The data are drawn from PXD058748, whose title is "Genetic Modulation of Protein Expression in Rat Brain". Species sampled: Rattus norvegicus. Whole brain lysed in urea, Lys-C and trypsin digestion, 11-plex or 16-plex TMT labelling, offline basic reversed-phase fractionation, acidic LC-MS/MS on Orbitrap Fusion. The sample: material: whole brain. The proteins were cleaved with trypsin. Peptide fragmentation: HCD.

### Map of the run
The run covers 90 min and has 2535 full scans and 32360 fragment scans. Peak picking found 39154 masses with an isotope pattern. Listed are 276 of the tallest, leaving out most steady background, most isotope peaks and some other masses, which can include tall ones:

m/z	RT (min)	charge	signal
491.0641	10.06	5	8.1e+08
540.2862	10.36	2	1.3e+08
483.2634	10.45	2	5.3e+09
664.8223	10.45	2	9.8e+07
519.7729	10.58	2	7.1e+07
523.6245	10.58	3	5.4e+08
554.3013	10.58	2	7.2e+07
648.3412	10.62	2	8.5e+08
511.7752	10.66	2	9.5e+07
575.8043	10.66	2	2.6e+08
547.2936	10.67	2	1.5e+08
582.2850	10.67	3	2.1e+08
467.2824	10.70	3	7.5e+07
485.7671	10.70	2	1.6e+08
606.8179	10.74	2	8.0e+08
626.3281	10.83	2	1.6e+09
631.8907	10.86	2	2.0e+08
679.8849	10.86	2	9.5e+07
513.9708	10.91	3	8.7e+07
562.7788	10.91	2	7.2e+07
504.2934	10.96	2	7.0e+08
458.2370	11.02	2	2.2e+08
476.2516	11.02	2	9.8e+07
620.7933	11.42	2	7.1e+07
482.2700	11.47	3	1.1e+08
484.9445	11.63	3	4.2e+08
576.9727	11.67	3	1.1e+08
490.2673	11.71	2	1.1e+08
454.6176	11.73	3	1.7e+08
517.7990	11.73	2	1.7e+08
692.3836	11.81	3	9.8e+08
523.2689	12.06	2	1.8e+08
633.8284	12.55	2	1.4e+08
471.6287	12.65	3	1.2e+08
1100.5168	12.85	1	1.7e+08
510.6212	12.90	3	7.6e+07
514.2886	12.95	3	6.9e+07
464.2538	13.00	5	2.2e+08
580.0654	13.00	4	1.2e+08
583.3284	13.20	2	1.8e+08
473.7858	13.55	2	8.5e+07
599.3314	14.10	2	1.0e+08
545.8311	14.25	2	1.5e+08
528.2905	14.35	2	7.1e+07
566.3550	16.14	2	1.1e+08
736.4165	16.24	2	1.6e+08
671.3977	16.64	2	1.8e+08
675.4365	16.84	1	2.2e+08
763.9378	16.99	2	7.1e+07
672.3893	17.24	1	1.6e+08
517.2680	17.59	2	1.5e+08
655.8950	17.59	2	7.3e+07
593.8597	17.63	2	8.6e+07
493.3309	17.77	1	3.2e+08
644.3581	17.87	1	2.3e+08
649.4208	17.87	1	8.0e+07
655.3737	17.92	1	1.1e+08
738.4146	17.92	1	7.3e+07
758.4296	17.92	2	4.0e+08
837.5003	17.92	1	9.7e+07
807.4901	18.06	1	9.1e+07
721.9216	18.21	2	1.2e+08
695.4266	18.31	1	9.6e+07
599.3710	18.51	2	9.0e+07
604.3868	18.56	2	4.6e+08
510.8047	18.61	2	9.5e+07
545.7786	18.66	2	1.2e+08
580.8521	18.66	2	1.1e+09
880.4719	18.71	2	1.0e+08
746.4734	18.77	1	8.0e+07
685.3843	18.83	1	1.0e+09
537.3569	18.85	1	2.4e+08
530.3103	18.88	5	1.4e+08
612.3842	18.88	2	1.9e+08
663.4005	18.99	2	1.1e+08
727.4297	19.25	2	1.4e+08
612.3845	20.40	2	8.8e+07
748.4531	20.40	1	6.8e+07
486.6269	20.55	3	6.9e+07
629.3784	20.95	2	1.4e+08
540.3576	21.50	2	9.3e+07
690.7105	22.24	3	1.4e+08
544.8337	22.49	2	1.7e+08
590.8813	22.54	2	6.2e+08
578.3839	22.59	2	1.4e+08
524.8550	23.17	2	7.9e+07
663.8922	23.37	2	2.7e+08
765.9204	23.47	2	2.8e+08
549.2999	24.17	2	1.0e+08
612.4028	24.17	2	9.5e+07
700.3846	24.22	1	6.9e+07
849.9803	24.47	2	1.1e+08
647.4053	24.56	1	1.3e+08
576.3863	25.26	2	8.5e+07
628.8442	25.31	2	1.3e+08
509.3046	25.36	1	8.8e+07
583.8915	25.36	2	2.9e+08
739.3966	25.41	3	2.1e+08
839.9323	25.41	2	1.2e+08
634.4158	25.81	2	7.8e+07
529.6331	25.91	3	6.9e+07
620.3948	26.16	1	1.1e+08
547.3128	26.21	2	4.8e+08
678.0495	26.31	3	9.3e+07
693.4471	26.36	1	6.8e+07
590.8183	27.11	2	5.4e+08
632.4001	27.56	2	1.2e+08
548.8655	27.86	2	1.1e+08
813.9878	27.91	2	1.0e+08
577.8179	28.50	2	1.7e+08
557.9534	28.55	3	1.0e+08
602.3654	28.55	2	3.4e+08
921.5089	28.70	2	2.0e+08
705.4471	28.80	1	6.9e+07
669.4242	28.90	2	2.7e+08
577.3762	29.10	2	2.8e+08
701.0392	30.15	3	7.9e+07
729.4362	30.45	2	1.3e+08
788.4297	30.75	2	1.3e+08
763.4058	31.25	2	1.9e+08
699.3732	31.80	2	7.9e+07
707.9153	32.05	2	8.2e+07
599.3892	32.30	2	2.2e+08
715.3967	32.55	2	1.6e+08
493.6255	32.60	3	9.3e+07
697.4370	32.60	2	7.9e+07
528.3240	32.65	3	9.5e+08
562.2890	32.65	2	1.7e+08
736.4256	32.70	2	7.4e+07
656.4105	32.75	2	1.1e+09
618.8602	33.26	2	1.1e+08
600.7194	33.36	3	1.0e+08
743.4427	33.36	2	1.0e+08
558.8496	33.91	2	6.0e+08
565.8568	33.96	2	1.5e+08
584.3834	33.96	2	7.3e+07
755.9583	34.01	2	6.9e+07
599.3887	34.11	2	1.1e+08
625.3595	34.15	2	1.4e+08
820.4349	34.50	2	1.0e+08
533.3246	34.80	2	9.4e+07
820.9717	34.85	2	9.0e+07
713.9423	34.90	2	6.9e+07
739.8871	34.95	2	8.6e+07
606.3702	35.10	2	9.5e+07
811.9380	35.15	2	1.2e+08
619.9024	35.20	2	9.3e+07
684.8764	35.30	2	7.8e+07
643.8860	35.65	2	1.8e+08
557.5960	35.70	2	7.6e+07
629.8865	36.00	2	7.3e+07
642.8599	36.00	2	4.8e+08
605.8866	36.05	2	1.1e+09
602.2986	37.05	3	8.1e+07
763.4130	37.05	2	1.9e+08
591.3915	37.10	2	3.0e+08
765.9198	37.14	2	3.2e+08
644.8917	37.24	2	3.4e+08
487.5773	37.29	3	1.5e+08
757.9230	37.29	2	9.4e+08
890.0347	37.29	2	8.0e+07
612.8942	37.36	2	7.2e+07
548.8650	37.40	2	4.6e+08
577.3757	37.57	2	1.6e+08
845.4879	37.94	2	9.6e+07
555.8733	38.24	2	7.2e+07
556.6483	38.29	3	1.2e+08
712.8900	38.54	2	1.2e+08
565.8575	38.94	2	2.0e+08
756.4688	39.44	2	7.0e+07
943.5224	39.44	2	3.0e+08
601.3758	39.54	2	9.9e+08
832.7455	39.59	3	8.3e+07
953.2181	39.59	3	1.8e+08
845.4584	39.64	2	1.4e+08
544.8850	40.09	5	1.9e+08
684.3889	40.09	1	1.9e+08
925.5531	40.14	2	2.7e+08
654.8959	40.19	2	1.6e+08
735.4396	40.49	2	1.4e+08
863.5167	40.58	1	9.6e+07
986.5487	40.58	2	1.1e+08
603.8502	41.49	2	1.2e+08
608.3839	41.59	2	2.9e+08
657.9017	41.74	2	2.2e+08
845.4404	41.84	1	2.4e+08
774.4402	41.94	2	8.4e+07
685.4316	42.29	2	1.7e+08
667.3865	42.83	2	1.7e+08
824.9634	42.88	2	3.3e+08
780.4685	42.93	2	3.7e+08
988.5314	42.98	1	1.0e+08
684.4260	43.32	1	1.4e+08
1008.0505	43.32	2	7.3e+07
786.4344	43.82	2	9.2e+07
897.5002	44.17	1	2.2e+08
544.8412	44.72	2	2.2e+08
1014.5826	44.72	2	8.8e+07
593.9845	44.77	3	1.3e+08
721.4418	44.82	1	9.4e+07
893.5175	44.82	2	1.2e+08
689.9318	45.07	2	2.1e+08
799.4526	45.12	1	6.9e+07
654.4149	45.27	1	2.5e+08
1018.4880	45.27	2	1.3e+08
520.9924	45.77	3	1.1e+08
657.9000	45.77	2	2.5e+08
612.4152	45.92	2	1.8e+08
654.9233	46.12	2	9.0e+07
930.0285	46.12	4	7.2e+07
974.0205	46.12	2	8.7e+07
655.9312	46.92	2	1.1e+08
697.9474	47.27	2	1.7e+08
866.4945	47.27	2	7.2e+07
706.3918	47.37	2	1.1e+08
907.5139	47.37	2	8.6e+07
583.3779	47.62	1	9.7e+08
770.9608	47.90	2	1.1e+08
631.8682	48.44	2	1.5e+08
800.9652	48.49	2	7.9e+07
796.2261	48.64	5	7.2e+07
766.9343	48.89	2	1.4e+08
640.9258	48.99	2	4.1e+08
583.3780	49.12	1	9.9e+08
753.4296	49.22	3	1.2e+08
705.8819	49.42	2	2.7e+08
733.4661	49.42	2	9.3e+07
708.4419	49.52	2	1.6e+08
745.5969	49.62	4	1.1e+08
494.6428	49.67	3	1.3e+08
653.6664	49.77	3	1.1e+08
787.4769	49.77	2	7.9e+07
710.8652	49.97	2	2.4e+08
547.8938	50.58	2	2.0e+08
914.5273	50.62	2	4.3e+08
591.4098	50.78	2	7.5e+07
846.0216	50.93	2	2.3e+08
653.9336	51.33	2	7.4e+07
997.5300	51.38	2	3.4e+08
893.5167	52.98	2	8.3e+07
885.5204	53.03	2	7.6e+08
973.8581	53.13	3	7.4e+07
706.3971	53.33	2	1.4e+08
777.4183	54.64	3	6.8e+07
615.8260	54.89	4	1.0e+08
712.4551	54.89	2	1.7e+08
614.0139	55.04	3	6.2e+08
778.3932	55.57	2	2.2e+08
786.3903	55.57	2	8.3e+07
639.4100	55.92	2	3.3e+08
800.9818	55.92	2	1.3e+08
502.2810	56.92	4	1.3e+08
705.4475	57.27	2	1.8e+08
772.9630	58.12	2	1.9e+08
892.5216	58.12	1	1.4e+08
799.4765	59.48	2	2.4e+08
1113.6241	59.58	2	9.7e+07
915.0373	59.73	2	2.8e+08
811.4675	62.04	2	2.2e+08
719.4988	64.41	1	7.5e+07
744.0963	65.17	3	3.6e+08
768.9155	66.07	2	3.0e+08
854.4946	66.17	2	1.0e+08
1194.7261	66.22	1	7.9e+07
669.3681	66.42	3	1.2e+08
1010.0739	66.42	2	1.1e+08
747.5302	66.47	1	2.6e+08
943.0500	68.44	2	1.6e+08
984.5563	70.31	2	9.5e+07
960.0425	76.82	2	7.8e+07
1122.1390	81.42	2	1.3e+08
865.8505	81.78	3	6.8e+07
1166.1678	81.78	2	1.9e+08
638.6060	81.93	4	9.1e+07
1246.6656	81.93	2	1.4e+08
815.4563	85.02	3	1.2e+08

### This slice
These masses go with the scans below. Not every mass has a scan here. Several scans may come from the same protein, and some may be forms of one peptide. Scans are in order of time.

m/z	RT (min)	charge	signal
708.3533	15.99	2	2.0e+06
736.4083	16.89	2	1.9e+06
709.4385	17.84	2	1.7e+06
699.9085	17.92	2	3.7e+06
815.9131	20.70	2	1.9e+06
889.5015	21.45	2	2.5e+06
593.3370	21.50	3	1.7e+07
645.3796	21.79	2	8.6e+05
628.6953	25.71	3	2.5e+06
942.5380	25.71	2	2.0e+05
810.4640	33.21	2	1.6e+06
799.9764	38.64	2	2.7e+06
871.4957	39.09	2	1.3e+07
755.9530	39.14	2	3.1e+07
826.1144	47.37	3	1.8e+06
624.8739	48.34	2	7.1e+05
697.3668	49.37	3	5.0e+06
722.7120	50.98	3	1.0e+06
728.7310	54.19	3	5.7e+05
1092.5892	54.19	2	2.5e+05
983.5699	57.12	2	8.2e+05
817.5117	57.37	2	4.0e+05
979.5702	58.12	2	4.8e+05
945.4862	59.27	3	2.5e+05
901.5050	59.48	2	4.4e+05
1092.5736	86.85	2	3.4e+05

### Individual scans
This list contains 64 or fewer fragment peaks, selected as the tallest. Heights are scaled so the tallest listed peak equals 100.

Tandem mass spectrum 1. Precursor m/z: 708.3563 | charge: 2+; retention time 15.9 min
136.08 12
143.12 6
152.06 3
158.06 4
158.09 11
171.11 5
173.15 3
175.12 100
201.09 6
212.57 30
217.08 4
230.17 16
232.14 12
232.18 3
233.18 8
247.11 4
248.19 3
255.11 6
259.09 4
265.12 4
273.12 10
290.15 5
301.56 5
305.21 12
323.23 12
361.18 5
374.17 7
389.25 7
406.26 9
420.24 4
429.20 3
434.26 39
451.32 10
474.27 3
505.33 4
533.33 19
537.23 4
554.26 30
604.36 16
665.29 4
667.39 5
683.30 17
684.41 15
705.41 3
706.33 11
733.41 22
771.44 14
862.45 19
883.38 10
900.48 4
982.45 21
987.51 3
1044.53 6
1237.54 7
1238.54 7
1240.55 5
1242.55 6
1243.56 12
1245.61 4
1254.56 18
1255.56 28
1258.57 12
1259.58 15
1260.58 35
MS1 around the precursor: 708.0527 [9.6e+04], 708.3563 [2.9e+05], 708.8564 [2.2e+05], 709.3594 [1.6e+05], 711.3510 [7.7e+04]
Candidate sequences:
1. [+304.2071]-EVAEEYTDR: 99%
What each peak is:
mz,ion
175.12,y1
434.26,b1
554.26,y4
733.41,b4
982.45,y8
533.33,b2
862.45,b5
683.30,y5
604.36,b3
305.21,intact tag
136.08,Imm-Y
158.09,y1-NH3
883.38,y7
273.12,y2-NH3
406.26,a1
374.17,y3-NH3
201.09,int AE
143.12,int VA-CO
290.15,y2
171.11,int VA
505.33,a2
665.29,y5-H2O
265.12,int YT
217.08,int TD
259.09,int EE
537.23,y4-NH3
247.11,int YT-H2O
705.41,a4
429.20,int VAEE

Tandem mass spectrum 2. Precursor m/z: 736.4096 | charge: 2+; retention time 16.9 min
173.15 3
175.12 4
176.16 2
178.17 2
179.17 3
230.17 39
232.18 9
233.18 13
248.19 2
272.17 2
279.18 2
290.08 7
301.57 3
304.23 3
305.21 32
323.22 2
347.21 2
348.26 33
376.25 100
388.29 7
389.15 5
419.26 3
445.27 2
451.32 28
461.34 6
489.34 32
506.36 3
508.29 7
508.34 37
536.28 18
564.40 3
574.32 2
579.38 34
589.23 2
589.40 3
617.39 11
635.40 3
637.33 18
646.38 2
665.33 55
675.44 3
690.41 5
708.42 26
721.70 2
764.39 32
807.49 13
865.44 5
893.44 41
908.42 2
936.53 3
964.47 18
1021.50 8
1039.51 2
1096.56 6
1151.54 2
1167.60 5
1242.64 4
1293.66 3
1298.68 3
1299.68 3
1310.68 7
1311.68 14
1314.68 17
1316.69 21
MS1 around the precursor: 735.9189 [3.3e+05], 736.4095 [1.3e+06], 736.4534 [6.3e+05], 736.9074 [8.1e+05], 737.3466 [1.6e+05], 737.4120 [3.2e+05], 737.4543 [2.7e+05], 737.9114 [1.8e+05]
Candidate sequences:
1. [+304.2071]-AC[+57.0215]EVEAGK[+304.2071]: 99%
What each peak is:
mz,ion
376.25,b1
665.33,b3
893.44,b5
508.34,y2
579.38,y3
348.26,a1
764.39,b4
305.21,intact tag
451.32,y1
708.42,y4
637.33,a3
964.47,b6
536.28,b2
807.49,y5
1021.50,b7
508.29,a2
290.08,int C[+57.0215]E
1096.56,y7
389.15,int C[+57.0215]EV
865.44,a5
690.41,y4-H2O
936.53,y6

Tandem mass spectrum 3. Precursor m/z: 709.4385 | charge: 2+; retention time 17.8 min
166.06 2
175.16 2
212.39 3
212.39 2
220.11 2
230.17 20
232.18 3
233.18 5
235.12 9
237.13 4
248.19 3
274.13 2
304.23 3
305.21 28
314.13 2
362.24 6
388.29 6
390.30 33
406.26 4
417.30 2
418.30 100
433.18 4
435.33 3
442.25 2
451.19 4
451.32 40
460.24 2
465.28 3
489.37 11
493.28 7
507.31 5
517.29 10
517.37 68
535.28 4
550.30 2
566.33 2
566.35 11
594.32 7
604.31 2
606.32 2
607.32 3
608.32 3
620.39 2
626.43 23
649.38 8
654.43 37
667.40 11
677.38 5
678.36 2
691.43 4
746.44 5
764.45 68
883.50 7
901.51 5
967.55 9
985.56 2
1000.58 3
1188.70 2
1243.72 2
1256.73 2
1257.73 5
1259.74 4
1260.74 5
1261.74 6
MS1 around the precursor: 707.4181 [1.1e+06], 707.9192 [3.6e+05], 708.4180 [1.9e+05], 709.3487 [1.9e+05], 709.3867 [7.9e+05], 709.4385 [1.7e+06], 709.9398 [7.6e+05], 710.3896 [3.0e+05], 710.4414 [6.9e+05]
Candidate sequences:
1. [+304.2071]-LVHPTDK[+304.2071]: 99%
What each peak is:
mz,ion
418.30,b1
517.37,b2
764.45,y4
451.32,y1
654.43,b3
390.30,a1
305.21,intact tag
626.43,a3
566.35,y2
489.37,a2
667.40,y3
235.12,int HP
967.55,b6
649.38,y3-H2O
883.50,y5-H2O
746.44,y4-H2O
901.51,y5
237.13,int VH
451.19,int HPTD
1000.58,y6
314.13,int PTD
442.25,y5-H2O 2+

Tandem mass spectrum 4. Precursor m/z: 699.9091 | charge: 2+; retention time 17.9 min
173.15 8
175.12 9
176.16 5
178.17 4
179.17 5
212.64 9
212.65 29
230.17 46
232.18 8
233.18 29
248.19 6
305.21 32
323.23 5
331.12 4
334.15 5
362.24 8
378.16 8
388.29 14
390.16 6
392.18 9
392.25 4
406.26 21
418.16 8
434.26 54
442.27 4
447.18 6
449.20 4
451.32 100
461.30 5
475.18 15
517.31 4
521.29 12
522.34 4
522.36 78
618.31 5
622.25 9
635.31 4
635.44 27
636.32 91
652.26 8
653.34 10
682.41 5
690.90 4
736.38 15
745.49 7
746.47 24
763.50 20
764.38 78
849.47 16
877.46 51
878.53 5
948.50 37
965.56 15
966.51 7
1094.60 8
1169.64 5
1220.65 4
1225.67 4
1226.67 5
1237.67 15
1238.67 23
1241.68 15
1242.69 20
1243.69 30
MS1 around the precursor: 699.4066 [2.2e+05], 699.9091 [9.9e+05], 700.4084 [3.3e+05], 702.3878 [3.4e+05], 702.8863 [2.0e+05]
Candidate sequences:
1. [+304.2071]-ESDQLAK[+304.2071]: 98%
What each peak is:
mz,ion
451.32,y1
636.32,b3
522.36,y2
764.38,b4
434.26,b1
877.46,b5
948.50,b6
305.21,intact tag
635.44,y3
746.47,y4-NH3
406.26,a1
763.50,y4
849.47,a5
965.56,y6
736.38,a4
521.29,b2
745.49,y4-H2O
878.53,y5
618.31,b3-H2O
331.12,int SDQ
690.90,precursor-H2O 2+

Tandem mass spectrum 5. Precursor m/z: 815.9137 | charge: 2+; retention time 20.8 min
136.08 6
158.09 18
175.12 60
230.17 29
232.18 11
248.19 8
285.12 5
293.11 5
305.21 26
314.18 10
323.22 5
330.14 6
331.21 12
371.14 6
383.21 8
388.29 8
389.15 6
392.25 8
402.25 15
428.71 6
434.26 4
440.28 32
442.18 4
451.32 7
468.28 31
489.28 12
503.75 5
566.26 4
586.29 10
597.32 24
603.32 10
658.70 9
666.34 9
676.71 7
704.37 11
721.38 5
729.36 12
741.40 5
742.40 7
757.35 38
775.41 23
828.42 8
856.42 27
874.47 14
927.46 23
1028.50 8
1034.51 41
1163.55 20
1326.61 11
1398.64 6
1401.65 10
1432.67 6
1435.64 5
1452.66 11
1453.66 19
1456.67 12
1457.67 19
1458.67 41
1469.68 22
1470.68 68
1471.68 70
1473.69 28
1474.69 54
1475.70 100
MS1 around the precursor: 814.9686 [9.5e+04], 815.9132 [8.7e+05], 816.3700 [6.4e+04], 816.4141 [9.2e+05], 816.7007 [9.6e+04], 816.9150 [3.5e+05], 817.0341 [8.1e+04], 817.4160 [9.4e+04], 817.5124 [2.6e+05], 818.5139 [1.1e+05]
Candidate sequences:
1. [+304.2071]-YEC[+57.0215]VATNSAGVR: 99%
What each peak is:
mz,ion
175.12,y1
1034.51,y10
757.35,b3
440.28,a1
468.28,b1
856.42,b4
305.21,intact tag
597.32,b2
775.41,y8
927.46,b5
1163.55,y11
158.09,y1-NH3
402.25,y4
874.47,y9
489.28,y5
331.21,y3
729.36,a3
704.37,y7
603.32,y6
314.18,y3-NH3
586.29,y6-NH3
1028.50,b6
828.42,a4
371.14,int EC[+57.0215]V-H2O
136.08,Imm-Y
389.15,int EC[+57.0215]V
330.14,int NSAG

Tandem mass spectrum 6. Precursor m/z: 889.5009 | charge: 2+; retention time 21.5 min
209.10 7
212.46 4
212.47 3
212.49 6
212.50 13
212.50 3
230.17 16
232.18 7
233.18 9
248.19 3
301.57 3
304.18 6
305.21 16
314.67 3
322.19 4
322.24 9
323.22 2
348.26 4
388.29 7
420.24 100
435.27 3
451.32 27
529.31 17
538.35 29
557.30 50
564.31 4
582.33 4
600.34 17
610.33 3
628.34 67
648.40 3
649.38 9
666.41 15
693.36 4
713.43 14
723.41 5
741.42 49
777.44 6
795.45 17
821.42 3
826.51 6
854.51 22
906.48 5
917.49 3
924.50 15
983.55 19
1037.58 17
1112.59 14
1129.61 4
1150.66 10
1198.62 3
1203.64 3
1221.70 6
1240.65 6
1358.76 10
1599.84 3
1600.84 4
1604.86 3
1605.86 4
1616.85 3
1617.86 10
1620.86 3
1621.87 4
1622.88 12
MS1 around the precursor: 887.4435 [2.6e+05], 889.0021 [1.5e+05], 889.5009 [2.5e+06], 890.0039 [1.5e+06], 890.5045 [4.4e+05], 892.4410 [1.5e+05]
Candidate sequences:
1. [+304.2071]-DHALLEEQSK[+304.2071]: 99%
What each peak is:
mz,ion
420.24,b1
628.34,b3
557.30,b2
741.42,b4
538.35,y2
451.32,y1
854.51,b5
983.55,b6
529.31,a2
600.34,a3
1037.58,y6
795.45,y4
305.21,intact tag
924.50,y5
666.41,y3
713.43,a4
1112.59,b7
1150.66,y7
1358.76,y9
649.38,y3-NH3
209.10,int HA
1221.70,y8
777.44,y4-H2O
826.51,a5
1240.65,b8
723.41,b4-H2O
906.48,y5-H2O
322.19,int HAL
435.27,int HALL
610.33,b3-H2O
648.40,y3-H2O

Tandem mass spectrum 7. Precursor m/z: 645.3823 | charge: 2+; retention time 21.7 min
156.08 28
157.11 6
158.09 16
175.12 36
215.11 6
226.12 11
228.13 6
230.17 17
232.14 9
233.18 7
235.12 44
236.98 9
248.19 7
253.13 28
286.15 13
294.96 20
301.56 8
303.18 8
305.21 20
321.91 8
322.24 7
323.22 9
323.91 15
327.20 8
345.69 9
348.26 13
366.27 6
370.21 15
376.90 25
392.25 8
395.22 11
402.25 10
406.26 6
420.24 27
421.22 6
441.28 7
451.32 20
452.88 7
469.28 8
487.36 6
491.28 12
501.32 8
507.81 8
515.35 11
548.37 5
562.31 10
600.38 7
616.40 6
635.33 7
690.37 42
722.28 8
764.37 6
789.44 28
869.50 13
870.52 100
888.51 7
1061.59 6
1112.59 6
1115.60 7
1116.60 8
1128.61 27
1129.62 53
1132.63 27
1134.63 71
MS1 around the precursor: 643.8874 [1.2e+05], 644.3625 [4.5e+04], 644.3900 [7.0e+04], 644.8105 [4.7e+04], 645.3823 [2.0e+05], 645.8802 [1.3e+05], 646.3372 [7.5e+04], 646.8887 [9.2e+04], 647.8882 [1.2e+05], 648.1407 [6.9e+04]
Candidate sequences:
1. [+304.2071]-DAAQVVVAGR: 99%
What each peak is:
mz,ion
870.52,y9
690.37,b4
175.12,y1
789.44,b5
420.24,b1
305.21,intact tag
158.09,y1-NH3
370.21,int AAQV
286.15,y3-NH3
491.28,b2
402.25,y4
562.31,b3
232.14,y2
392.25,a1
327.20,int QVV
303.18,y3
501.32,y5
600.38,y6
888.51,b6
228.13,int VAG
157.11,y1-H2O
215.11,y2-NH3

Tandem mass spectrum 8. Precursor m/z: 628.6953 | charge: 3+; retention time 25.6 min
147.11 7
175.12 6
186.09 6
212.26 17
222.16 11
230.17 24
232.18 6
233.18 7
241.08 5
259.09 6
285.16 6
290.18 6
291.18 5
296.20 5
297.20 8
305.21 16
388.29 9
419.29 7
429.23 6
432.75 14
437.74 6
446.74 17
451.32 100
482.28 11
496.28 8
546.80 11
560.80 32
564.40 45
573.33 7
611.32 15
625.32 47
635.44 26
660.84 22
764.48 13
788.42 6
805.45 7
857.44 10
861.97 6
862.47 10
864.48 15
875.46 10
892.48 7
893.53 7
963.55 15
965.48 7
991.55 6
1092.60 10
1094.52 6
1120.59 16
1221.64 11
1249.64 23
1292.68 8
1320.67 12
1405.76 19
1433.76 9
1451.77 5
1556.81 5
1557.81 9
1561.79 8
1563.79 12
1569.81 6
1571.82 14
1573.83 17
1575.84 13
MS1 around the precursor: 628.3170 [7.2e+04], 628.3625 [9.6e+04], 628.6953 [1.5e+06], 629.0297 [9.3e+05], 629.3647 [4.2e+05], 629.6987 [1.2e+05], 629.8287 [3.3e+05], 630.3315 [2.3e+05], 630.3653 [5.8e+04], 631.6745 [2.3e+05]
Candidate sequences:
1. [+304.2071]-RESQSVEEALK[+304.2071]: 99%
What each peak is:
mz,ion
451.32,y1
625.32,b8 2+
564.40,y2
560.80,b7 2+
635.44,y3
1249.64,b8
660.84,b9 2+
1405.76,y10-H2O
446.74,b5 2+
1120.59,b7
305.21,intact tag
963.55,a6
764.48,y4
1320.67,b9
1221.64,a8
875.46,b5-NH3
1092.60,a7
1433.76,b10
1292.68,a9
496.28,b6 2+
893.53,y5
892.48,b5
573.33,b2-NH3
805.45,b4
788.42,b4-NH3
437.74,b5-H2O 2+
259.09,int EE
991.55,b6
241.08,int EE-H2O

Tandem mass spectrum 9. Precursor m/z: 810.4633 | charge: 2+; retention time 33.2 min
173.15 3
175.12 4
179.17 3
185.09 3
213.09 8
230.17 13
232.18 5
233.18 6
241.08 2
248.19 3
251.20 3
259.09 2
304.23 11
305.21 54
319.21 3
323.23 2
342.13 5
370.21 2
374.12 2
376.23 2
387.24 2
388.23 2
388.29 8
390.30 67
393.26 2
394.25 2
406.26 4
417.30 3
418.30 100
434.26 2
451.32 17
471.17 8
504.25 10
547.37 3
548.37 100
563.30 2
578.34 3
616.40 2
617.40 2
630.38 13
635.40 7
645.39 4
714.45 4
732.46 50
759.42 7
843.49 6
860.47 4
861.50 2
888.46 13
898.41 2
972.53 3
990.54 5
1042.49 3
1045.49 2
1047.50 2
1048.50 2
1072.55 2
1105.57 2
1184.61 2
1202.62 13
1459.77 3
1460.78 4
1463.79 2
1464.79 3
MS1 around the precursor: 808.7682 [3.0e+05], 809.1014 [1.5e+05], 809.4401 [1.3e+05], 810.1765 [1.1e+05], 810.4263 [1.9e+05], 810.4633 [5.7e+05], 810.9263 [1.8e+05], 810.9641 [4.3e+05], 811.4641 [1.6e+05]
Candidate sequences:
1. [+304.2071]-LPDEEPSPK[+304.2071]: 99%
What each peak is:
mz,ion
418.30,b1
548.37,y2
390.30,a1
305.21,intact tag
732.46,y4
451.32,y1
630.38,b3
888.46,b5
1202.62,y8
213.09,int PD
471.17,int PDEE
759.42,b4
635.40,y3
843.49,y5-H2O
342.13,int PDE
990.54,y6
714.45,y4-H2O
860.47,a5
972.53,y6-H2O
185.09,int PS
617.40,y3-H2O
1072.55,b7
861.50,y5
1184.61,y8-H2O
259.09,int EE
374.12,int DEE
241.08,int EE-H2O
1105.57,y7

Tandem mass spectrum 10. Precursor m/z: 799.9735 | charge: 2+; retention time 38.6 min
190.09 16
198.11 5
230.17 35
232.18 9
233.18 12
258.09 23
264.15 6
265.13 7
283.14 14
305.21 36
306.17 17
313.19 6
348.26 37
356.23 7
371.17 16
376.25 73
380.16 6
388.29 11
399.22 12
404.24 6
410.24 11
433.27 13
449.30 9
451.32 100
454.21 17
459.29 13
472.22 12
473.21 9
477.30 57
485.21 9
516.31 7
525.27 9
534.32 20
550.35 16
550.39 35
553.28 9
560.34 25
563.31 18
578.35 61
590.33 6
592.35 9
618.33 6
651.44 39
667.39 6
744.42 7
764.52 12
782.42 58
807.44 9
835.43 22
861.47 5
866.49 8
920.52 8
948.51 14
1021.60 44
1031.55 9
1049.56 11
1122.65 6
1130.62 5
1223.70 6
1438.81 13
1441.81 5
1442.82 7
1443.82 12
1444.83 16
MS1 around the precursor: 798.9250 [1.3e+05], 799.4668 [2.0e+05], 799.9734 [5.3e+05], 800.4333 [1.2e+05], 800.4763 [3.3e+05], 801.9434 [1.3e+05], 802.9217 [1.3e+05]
Candidate sequences:
1. [+304.2071]-ATTPC[+57.0215]ITVK[+304.2071]: 99%
What each peak is:
mz,ion
451.32,y1
376.25,b1
578.35,b3
477.30,b2
1021.60,y6
651.44,y3
348.26,a1
305.21,intact tag
550.39,y2
560.34,b3-H2O
258.09,int PC[+57.0215]
835.43,b5
371.17,int PC[+57.0215]I
550.35,a3
948.51,b6
459.29,b2-H2O
764.52,y4
472.22,int TPC[+57.0215]I
1049.56,b7
1031.55,b7-H2O
807.44,a5
449.30,a2
920.52,a6
1122.65,y7
1223.70,y8
1130.62,b8-H2O

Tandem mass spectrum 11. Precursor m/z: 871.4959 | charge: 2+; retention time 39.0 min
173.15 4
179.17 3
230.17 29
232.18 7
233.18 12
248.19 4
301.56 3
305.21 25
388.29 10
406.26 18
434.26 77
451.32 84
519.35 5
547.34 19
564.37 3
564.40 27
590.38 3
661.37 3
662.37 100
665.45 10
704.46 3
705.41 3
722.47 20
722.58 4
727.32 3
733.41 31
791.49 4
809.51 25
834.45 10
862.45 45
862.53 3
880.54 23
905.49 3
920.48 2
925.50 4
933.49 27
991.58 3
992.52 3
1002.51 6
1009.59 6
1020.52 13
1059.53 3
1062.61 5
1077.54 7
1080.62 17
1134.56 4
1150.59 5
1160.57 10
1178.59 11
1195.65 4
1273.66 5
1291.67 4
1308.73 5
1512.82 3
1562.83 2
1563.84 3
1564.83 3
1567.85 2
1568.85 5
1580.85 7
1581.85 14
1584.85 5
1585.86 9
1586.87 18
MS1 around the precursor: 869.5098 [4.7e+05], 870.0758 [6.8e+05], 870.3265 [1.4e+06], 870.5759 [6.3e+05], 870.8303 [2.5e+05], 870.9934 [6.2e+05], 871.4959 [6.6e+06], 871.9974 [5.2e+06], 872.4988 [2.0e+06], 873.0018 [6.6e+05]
Candidate sequences:
1. [+304.2071]-ELDAEASGTLK[+304.2071]: 99%
What each peak is:
mz,ion
662.37,b3
451.32,y1
434.26,b1
862.45,b5
733.41,b4
933.49,b6
564.40,y2
305.21,intact tag
809.51,y5
880.54,y6
722.47,y4
547.34,b2
406.26,a1
1080.62,y8
1020.52,b7
1178.59,b9
665.45,y3
1160.57,b9-H2O
834.45,a5
1077.54,b8
1002.51,b7-H2O
1009.59,y7
1308.73,y10
519.35,a2
1273.66,b10-H2O
1150.59,a9
1062.61,y8-H2O
1195.65,y9
1291.67,b10
791.49,y5-H2O
862.53,y6-H2O
992.52,a7
991.58,y7-H2O
1059.53,b8-H2O
705.41,a4
905.49,a6
704.46,y4-H2O

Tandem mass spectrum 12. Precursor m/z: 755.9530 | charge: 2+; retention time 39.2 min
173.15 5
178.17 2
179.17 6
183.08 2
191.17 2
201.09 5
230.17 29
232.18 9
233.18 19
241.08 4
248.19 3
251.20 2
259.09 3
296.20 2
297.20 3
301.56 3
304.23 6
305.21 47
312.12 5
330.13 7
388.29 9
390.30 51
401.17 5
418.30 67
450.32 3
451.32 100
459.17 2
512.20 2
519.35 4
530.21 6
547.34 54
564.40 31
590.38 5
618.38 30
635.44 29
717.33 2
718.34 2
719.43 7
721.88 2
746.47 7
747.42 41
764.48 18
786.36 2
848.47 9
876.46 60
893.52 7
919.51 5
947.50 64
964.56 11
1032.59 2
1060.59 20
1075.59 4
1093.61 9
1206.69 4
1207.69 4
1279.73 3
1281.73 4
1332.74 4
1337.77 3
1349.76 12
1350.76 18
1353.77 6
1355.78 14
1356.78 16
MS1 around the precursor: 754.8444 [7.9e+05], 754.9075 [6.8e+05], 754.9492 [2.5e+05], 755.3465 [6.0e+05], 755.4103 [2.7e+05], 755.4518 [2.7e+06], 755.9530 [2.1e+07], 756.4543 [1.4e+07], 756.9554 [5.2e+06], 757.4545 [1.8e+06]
Candidate sequences:
1. [+304.2071]-IEAEEAIK[+304.2071]: 99%
What each peak is:
mz,ion
451.32,y1
418.30,b1
947.50,b6
876.46,b5
547.34,b2
390.30,a1
305.21,intact tag
747.42,b4
564.40,y2
618.38,b3
635.44,y3
1060.59,b7
764.48,y4
964.56,y6
1093.61,y7
848.47,a5
719.43,a4
893.52,y5
330.13,int EAE
746.47,y4-H2O
590.38,a3
312.12,int EAE-H2O
401.17,int AEEA
201.09,int EA
919.51,a6
519.35,a2
1075.59,y7-H2O
241.08,int EE-H2O
259.09,int EE
459.17,int EAEE
1032.59,a7
183.08,int EA-H2O

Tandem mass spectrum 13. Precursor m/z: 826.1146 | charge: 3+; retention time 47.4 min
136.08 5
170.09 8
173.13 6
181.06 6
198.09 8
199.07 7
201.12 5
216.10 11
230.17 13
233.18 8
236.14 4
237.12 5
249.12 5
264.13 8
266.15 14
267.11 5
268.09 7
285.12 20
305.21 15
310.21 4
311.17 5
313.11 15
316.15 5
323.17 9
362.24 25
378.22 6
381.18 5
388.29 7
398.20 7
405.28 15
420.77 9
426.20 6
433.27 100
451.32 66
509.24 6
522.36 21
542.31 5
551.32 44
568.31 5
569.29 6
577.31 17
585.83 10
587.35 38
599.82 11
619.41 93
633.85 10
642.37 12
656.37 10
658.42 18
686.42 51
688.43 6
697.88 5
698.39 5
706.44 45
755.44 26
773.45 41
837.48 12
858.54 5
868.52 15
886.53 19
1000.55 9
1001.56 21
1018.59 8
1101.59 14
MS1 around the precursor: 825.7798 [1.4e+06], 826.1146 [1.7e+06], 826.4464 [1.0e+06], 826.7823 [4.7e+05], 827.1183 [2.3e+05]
Candidate sequences:
1. [+304.2071]-GAPGVSIDM[+15.9949]NITYMSPAK[+304.2071]: 90%
What each peak is:
mz,ion
433.27,b2
619.41,y3
451.32,y1
686.42,b5
706.44,y4
773.45,b6
587.35,b4
755.44,b6-H2O
362.24,b1
522.36,y2
1001.56,b8
886.53,b7
658.42,a5
868.52,b7-H2O
305.21,intact tag
405.28,a2
1101.59,y7
837.48,y5
1000.55,y6
688.43,y4-H2O
173.13,int SI-CO
569.29,int PGVSID
316.15,int SID
858.54,a7
136.08,Imm-Y
201.12,int SI
310.21,y3 2+

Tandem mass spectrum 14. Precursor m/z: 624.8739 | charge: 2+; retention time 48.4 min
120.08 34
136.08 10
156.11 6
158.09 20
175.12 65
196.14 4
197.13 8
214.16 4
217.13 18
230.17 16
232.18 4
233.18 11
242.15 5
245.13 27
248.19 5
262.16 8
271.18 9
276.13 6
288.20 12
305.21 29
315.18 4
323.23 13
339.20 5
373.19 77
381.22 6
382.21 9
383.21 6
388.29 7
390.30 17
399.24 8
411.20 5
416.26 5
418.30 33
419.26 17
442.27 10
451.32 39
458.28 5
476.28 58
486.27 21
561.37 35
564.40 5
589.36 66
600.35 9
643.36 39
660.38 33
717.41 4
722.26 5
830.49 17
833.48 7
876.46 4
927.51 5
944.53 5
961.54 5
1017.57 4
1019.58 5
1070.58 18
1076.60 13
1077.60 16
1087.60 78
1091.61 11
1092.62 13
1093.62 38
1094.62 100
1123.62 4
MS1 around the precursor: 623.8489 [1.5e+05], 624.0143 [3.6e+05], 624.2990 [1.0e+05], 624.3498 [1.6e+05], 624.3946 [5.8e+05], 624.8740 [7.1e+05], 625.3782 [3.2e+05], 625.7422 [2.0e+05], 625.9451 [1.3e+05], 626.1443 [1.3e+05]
Candidate sequences:
1. [+304.2071]-NGIPFQLR: 99%
What each peak is:
mz,ion
373.19,int PFQ
589.36,b3
175.12,y1
476.28,b2
643.36,y5-NH3
561.37,a3
120.08,Imm-F
660.38,y5
305.21,intact tag
486.27,int IPFQ
158.09,y1-NH3
830.49,y7
419.26,b1
288.20,y2
271.18,y2-NH3
399.24,y3-NH3
833.48,b5
961.54,b6
416.26,y3

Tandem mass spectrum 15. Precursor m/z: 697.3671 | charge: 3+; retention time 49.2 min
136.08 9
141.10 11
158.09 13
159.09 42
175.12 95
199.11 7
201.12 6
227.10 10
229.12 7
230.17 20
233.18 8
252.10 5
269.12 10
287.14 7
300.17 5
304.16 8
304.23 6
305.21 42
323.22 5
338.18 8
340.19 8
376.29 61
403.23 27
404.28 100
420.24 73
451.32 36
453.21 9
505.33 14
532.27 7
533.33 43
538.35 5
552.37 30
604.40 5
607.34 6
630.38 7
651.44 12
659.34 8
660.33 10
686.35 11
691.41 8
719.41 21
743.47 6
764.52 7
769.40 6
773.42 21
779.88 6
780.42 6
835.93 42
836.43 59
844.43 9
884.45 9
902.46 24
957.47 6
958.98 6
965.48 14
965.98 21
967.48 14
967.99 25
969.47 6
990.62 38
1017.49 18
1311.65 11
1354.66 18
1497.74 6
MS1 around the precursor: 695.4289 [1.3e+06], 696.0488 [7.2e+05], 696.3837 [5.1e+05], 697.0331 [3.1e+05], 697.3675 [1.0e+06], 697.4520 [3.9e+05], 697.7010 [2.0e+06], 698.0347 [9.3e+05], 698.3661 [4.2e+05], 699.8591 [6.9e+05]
Candidate sequences:
1. [+304.2071]-DIWPTRDEIQEVER: 99%
What each peak is:
mz,ion
175.12,y1
420.24,b1
836.43,y13 2+ M+1
533.33,b2
159.09,Imm-W
305.21,intact tag
835.93,y13 2+
403.23,y3
902.46,y7
773.42,y6
719.41,b3
1354.66,y11-NH3
1017.49,y8
505.33,a2
158.09,y1-NH3
686.35,y11 2+
660.33,y5
884.45,y7-H2O
844.43,b11 2+
691.41,a3
304.16,y2
659.34,b8 2+
287.14,y2-NH3
229.12,int EV
532.27,y4
199.11,int PT
201.12,int EV-CO
300.17,int IW

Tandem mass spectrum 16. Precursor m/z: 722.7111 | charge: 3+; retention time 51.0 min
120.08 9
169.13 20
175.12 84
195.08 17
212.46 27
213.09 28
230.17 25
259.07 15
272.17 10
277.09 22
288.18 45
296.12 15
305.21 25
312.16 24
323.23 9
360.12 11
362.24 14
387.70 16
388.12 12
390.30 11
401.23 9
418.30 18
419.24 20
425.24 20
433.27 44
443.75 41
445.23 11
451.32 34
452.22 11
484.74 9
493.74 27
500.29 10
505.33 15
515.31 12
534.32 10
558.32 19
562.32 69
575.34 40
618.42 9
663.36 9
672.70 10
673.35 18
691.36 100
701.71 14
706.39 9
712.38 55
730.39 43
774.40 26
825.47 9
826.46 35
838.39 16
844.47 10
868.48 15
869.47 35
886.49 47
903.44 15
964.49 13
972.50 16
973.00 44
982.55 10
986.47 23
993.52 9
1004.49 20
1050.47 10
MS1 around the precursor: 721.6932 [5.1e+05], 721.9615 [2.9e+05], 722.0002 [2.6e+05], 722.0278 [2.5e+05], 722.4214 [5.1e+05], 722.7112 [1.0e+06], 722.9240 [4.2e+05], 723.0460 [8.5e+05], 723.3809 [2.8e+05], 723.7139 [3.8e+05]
Candidate sequences:
1. [+304.2071]-GAEEM[+15.9949]ETVIPVDIMRR: 99%
What each peak is:
mz,ion
691.36,b4
175.12,y1
562.32,b3
712.38,int PVDIMR
886.49,y7
288.18,y4 2+
433.27,b2
443.75,y7 2+
575.34,y4
869.47,y7-NH3
774.40,b5-CH4SO
305.21,intact tag
312.16,int PVD
277.09,int EM[+15.9949]
1004.49,b7-CH4SO
425.24,int IPVD
558.32,y4-NH3
673.35,b4-H2O
838.39,b5
903.44,b6-CH4SO
259.07,int EM[+15.9949]-H2O
868.48,y7-H2O
362.24,b1
445.23,y3-NH3
534.32,a3
500.29,y8 2+
1050.47,b7-H2O
982.55,y8-NH3
663.36,a4
401.23,int IMR

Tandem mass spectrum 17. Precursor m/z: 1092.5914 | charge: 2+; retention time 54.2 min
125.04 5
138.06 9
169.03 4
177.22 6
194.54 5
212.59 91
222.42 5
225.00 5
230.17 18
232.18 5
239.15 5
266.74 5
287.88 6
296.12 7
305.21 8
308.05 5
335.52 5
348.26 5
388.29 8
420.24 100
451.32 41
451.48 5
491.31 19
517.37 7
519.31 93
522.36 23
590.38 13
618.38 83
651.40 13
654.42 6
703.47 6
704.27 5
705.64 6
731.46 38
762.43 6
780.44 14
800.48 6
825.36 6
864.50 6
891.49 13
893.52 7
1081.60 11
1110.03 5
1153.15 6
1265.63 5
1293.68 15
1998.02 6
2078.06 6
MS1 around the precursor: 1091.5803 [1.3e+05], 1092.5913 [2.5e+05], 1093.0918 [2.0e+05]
Candidate sequences:
1. [+304.2071]-DVVIC[+57.0215]PDTSLEEAK[+304.2071]: 99%
What each peak is:
mz,ion
420.24,b1
519.31,b2
618.38,b3
451.32,y1
731.46,b4
522.36,y2
491.31,a2
1293.68,y9
780.44,y4
590.38,a3
651.40,y3
891.49,b5
1081.60,y7
305.21,intact tag
893.52,y5
703.47,a4
762.43,y4-H2O

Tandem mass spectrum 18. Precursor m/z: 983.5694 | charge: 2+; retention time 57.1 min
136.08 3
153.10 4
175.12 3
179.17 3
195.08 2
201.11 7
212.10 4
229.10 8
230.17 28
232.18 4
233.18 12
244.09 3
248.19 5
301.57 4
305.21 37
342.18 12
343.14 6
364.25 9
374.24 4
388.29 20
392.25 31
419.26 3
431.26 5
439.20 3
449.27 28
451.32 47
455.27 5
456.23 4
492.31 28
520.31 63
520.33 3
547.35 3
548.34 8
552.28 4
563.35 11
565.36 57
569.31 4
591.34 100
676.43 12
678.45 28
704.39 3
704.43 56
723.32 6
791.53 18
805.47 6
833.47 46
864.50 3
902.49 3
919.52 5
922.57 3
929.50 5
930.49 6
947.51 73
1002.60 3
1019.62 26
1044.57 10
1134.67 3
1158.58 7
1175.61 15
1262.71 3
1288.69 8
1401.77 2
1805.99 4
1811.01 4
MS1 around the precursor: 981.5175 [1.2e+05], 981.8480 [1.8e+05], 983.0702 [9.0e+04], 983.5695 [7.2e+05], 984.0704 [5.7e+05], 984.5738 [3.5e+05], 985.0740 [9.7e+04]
Candidate sequences:
1. [+304.2071]-SGAALENPMLLNK[+304.2071]: 99%
What each peak is:
mz,ion
591.34,b4
947.51,b7
520.31,b3
565.36,y2
704.43,b5
451.32,y1
833.47,b6
305.21,intact tag
392.25,b1
678.45,y3
449.27,b2
492.31,a3
1019.62,y6
791.53,y4
1175.61,b9
676.43,a5
342.18,int PML
563.35,a4
1044.57,b8
364.25,a1
548.34,y2-NH3
1288.69,b10
229.10,int PM
201.11,int PM-CO
1158.58,b9-NH3
930.49,b7-NH3
343.14,int NPM
805.47,a6
929.50,b7-H2O
919.52,a7
431.26,b2-H2O
455.27,int PMLL
569.31,int PMLLN
456.23,int NPML
212.10,int NP
1262.71,y8
922.57,y5
547.35,y2-H2O
1002.60,y6-NH3
244.09,int EN
1401.77,b11

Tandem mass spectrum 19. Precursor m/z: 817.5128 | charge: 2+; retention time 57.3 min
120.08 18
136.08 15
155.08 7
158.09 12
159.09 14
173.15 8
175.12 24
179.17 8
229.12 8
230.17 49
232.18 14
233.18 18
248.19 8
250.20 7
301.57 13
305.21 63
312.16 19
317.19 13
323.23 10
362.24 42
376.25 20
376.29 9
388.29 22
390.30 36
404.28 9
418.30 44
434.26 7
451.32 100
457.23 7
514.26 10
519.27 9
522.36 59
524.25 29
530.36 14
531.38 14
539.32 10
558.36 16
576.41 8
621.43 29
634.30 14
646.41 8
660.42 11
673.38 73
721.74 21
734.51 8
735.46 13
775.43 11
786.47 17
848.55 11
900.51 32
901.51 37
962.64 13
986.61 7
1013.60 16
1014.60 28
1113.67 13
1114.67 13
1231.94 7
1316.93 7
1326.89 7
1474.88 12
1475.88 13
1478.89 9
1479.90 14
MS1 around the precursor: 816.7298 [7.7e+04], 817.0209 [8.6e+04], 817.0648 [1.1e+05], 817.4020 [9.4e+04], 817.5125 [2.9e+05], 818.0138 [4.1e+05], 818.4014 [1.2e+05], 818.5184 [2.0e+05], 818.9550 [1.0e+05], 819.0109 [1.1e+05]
Candidate sequences:
1. [+304.2071]-GPVDINIVAK[+304.2071]: 99%
What each peak is:
mz,ion
451.32,y1
673.38,b4
305.21,intact tag
522.36,y2
362.24,b1
900.51,b6
621.43,y3
312.16,int PVD
786.47,b5
558.36,b3
1013.60,b7
530.36,a3
848.55,y5
734.51,y4

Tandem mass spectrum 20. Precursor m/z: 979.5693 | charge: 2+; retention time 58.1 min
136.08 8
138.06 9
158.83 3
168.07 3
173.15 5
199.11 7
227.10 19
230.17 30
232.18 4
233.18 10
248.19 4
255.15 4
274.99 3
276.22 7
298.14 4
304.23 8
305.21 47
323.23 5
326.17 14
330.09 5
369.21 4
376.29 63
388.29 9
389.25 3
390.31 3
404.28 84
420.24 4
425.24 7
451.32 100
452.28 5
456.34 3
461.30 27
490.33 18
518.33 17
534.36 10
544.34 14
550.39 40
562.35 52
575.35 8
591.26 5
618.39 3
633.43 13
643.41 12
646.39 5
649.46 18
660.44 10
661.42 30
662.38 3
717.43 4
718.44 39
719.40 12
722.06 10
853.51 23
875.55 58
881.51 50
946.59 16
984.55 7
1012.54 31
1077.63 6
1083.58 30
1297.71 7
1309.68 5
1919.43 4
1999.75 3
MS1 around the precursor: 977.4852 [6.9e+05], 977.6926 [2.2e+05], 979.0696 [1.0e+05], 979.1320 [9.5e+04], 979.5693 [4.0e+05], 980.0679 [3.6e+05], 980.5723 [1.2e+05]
Candidate sequences:
1. [+304.2071]-VGTVGYMAPEVVK[+304.2071]: 99%
What each peak is:
mz,ion
451.32,y1
404.28,b1
376.29,a1
875.55,y5
562.35,b3
881.51,b6
305.21,intact tag
550.39,y2
718.44,b5
1012.54,b7
1083.58,b8
661.42,b4
461.30,b2
853.51,a6
227.10,int PE
649.46,y3
946.59,y6
326.17,int PEV
544.34,b3-H2O
633.43,a4
643.41,b4-H2O
534.36,a3
136.08,Imm-Y
425.24,int PEVV
1297.71,y9
984.55,a7
199.11,int PE-CO
1077.63,y7
1309.68,b10
298.14,int APE

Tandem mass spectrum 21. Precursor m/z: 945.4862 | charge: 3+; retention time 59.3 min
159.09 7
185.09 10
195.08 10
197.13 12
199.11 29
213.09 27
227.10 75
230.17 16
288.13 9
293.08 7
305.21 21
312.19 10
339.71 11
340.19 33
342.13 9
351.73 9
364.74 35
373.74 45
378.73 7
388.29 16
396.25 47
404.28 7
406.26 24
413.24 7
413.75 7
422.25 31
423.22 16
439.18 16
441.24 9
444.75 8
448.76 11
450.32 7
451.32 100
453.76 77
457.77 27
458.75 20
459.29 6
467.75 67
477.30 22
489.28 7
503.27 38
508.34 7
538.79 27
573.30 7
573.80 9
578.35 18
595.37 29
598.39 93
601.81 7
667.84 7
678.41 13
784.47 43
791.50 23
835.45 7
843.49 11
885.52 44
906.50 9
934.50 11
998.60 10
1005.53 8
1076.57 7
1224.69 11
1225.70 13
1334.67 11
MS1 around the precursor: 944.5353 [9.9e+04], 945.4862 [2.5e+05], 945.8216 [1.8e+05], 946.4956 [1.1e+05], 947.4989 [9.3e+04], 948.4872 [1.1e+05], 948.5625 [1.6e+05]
Candidate sequences:
1. [+304.2071]-TATM[+15.9949]LC[+57.0215]AASGNPDPEITWFK[+304.2071]: 90%
What each peak is:
mz,ion
451.32,y1
598.39,y2
885.52,y4
784.47,y3
340.19,int PEI
406.26,b1
477.30,b2
305.21,intact tag
578.35,b3
439.18,int PDPE
1225.70,y7 M+1
1224.69,y7
1334.67,b11-CH4SO
934.50,b6-CH4SO
998.60,y5
342.13,int DPE
441.24,int PEIT
1005.53,b7-CH4SO
1076.57,b8-CH4SO
159.09,Imm-W
459.29,b2-H2O

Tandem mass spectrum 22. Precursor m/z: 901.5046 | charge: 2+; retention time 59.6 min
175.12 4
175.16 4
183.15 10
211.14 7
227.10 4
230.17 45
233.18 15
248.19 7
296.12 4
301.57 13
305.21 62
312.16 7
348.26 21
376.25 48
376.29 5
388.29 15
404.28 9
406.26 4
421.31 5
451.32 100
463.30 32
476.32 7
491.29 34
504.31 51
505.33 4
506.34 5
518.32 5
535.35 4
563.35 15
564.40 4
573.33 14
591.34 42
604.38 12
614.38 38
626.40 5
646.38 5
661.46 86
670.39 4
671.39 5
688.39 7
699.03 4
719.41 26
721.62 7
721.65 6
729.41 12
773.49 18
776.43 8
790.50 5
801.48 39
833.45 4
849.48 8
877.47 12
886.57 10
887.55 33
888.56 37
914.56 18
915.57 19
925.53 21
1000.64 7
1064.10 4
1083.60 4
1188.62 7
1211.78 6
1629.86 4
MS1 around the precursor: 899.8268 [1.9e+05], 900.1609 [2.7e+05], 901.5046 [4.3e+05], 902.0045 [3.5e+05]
Candidate sequences:
1. [+304.2071]-WLDGTPVDYK[+304.2071]: 99%
What each peak is:
mz,ion
451.32,y1
305.21,intact tag
614.38,y2
491.29,b1
463.30,a1
719.41,b3
925.53,y5
604.38,b2
877.47,b5
729.41,y3
776.43,b4
849.48,a5
1188.62,b8
312.16,int PVD
1083.60,y7
Likely interfering peptide: [+304.2071]-AQSPLLPEPLK[+304.2071] [z=2] - b2 504.31, y2 564.40, b3 591.34, y3 661.46, b4 688.39, y4 790.50, b5 801.48, y5 887.55, b6 914.56, y6 1000.64

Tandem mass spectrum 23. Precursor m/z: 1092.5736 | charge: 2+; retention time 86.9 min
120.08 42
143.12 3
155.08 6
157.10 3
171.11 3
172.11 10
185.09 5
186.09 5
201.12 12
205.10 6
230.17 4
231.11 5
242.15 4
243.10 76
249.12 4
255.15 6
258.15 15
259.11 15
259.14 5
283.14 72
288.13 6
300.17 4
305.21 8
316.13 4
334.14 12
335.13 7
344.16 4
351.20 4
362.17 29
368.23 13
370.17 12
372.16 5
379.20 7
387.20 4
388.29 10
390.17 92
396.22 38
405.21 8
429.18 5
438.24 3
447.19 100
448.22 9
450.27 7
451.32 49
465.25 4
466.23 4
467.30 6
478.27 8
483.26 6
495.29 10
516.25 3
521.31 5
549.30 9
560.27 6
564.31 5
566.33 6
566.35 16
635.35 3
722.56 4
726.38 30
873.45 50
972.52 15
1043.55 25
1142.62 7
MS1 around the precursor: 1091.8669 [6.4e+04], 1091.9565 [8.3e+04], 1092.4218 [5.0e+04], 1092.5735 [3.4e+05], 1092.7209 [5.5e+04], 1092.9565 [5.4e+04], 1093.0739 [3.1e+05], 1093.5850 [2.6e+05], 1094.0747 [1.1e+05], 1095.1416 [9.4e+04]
Candidate sequences:
1. [+42.0106]-AEFGISPGQLVAVFC[+57.0215]DK[+304.2071]: 99%
What each peak is:
mz,ion
447.19,b4
390.17,b3
243.10,b2
283.14,int PGQ
873.45,y4
451.32,y1
120.08,Imm-F
396.22,int PGQL
726.38,y3
362.17,a3
1043.55,y6
566.35,y2
258.15,int GIS
972.52,y5
334.14,int EFG
201.12,int IS
370.17,int SPGQ
495.29,int PGQLV
305.21,intact tag
405.21,int FGIS
1142.62,y7
205.10,int FG
566.33,int PGQLVA
560.27,b5
155.08,int PG
429.18,b4-H2O
186.09,int GQ
185.09,int SP
372.16,b3-H2O
316.13,int EFG-H2O
242.15,int QL
143.12,int GI-CO
171.11,int GI
157.10,int SP-CO

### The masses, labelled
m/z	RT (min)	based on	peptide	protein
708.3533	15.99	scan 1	[+304.2071]-EVAEEYTDR	Grk6
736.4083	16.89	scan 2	[+304.2071]-AC[+57.0215]EVEAGK[+304.2071]	Fmn2
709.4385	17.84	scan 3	[+304.2071]-LVHPTDK[+304.2071]	Cyfip1
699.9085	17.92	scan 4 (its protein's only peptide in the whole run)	[+304.2071]-ESDQLAK[+304.2071]	Nup153 (rests on one peptide)
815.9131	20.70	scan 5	[+304.2071]-YEC[+57.0215]VATNSAGVR	Ptprs
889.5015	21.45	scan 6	[+304.2071]-DHALLEEQSK[+304.2071]	Actn4
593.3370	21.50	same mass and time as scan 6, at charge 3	[+304.2071]-DHALLEEQSK[+304.2071]	Actn4
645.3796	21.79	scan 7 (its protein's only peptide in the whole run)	[+304.2071]-DAAQVVVAGR	Wdr24 (rests on one peptide)
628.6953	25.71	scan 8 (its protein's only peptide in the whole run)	[+304.2071]-RESQSVEEALK[+304.2071]	Gmps (rests on one peptide)
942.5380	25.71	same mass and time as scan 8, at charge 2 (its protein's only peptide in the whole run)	[+304.2071]-RESQSVEEALK[+304.2071]	Gmps (rests on one peptide)
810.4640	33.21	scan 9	[+304.2071]-LPDEEPSPK[+304.2071]	Fmn2
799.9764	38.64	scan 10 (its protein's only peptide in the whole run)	[+304.2071]-ATTPC[+57.0215]ITVK[+304.2071]	Hecw2 (rests on one peptide)
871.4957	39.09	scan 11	[+304.2071]-ELDAEASGTLK[+304.2071]	Unc13a
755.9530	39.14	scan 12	[+304.2071]-IEAEEAIK[+304.2071]	Elavl4 (or a close relative)
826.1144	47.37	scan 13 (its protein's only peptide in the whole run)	[+304.2071]-GAPGVSIDM[+15.9949]NITYMSPAK[+304.2071]	Acot13 (rests on one peptide)
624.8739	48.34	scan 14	[+304.2071]-NGIPFQLR	Gstt3
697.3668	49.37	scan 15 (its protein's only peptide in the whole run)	[+304.2071]-DIWPTRDEIQEVER	Aco1 (rests on one peptide)
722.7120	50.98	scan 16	[+304.2071]-GAEEM[+15.9949]ETVIPVDIMRR	Park7
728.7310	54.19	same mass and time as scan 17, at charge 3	[+304.2071]-DVVIC[+57.0215]PDTSLEEAK[+304.2071]	Park7
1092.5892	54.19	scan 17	[+304.2071]-DVVIC[+57.0215]PDTSLEEAK[+304.2071]	Park7
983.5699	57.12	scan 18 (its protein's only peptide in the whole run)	[+304.2071]-SGAALENPMLLNK[+304.2071]	Atg7 (rests on one peptide)
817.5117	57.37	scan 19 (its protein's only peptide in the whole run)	[+304.2071]-GPVDINIVAK[+304.2071]	Slit3 (rests on one peptide)
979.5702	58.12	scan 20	[+304.2071]-VGTVGYMAPEVVK[+304.2071]	Grk6
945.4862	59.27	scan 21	[+304.2071]-TATM[+15.9949]LC[+57.0215]AASGNPDPEITWFK[+304.2071]	Ptprs
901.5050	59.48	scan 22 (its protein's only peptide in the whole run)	[+304.2071]-WLDGTPVDYK[+304.2071]	Colec12 (rests on one peptide)
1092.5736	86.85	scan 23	[+42.0106]-AEFGISPGQLVAVFC[+57.0215]DK[+304.2071]	Ciapin1

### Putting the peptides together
- Scans 1 and 20: 2 peptides of G protein-coupled receptor kinase 6 (Grk6, P97711). These scans cover residues 346-358 and 403-411 of its 576 residues.
- Scans 2 and 9: 2 peptides of Formin 2 (Fmn2, A0A8I6AUE2). These scans cover residues 615-623 and 1459-1466 of its 1592 residues.
- Scans 5 and 21: 2 peptides of Receptor-type tyrosine-protein phosphatase S (Ptprs, Q64605). These scans cover residues 151-170 and 205-216 of its 1907 residues.
- Scans 16 and 17: 2 peptides of Parkinson disease protein 7 homolog (Park7, O88767). These scans cover residues 13-28 and 49-62 of its 189 residues.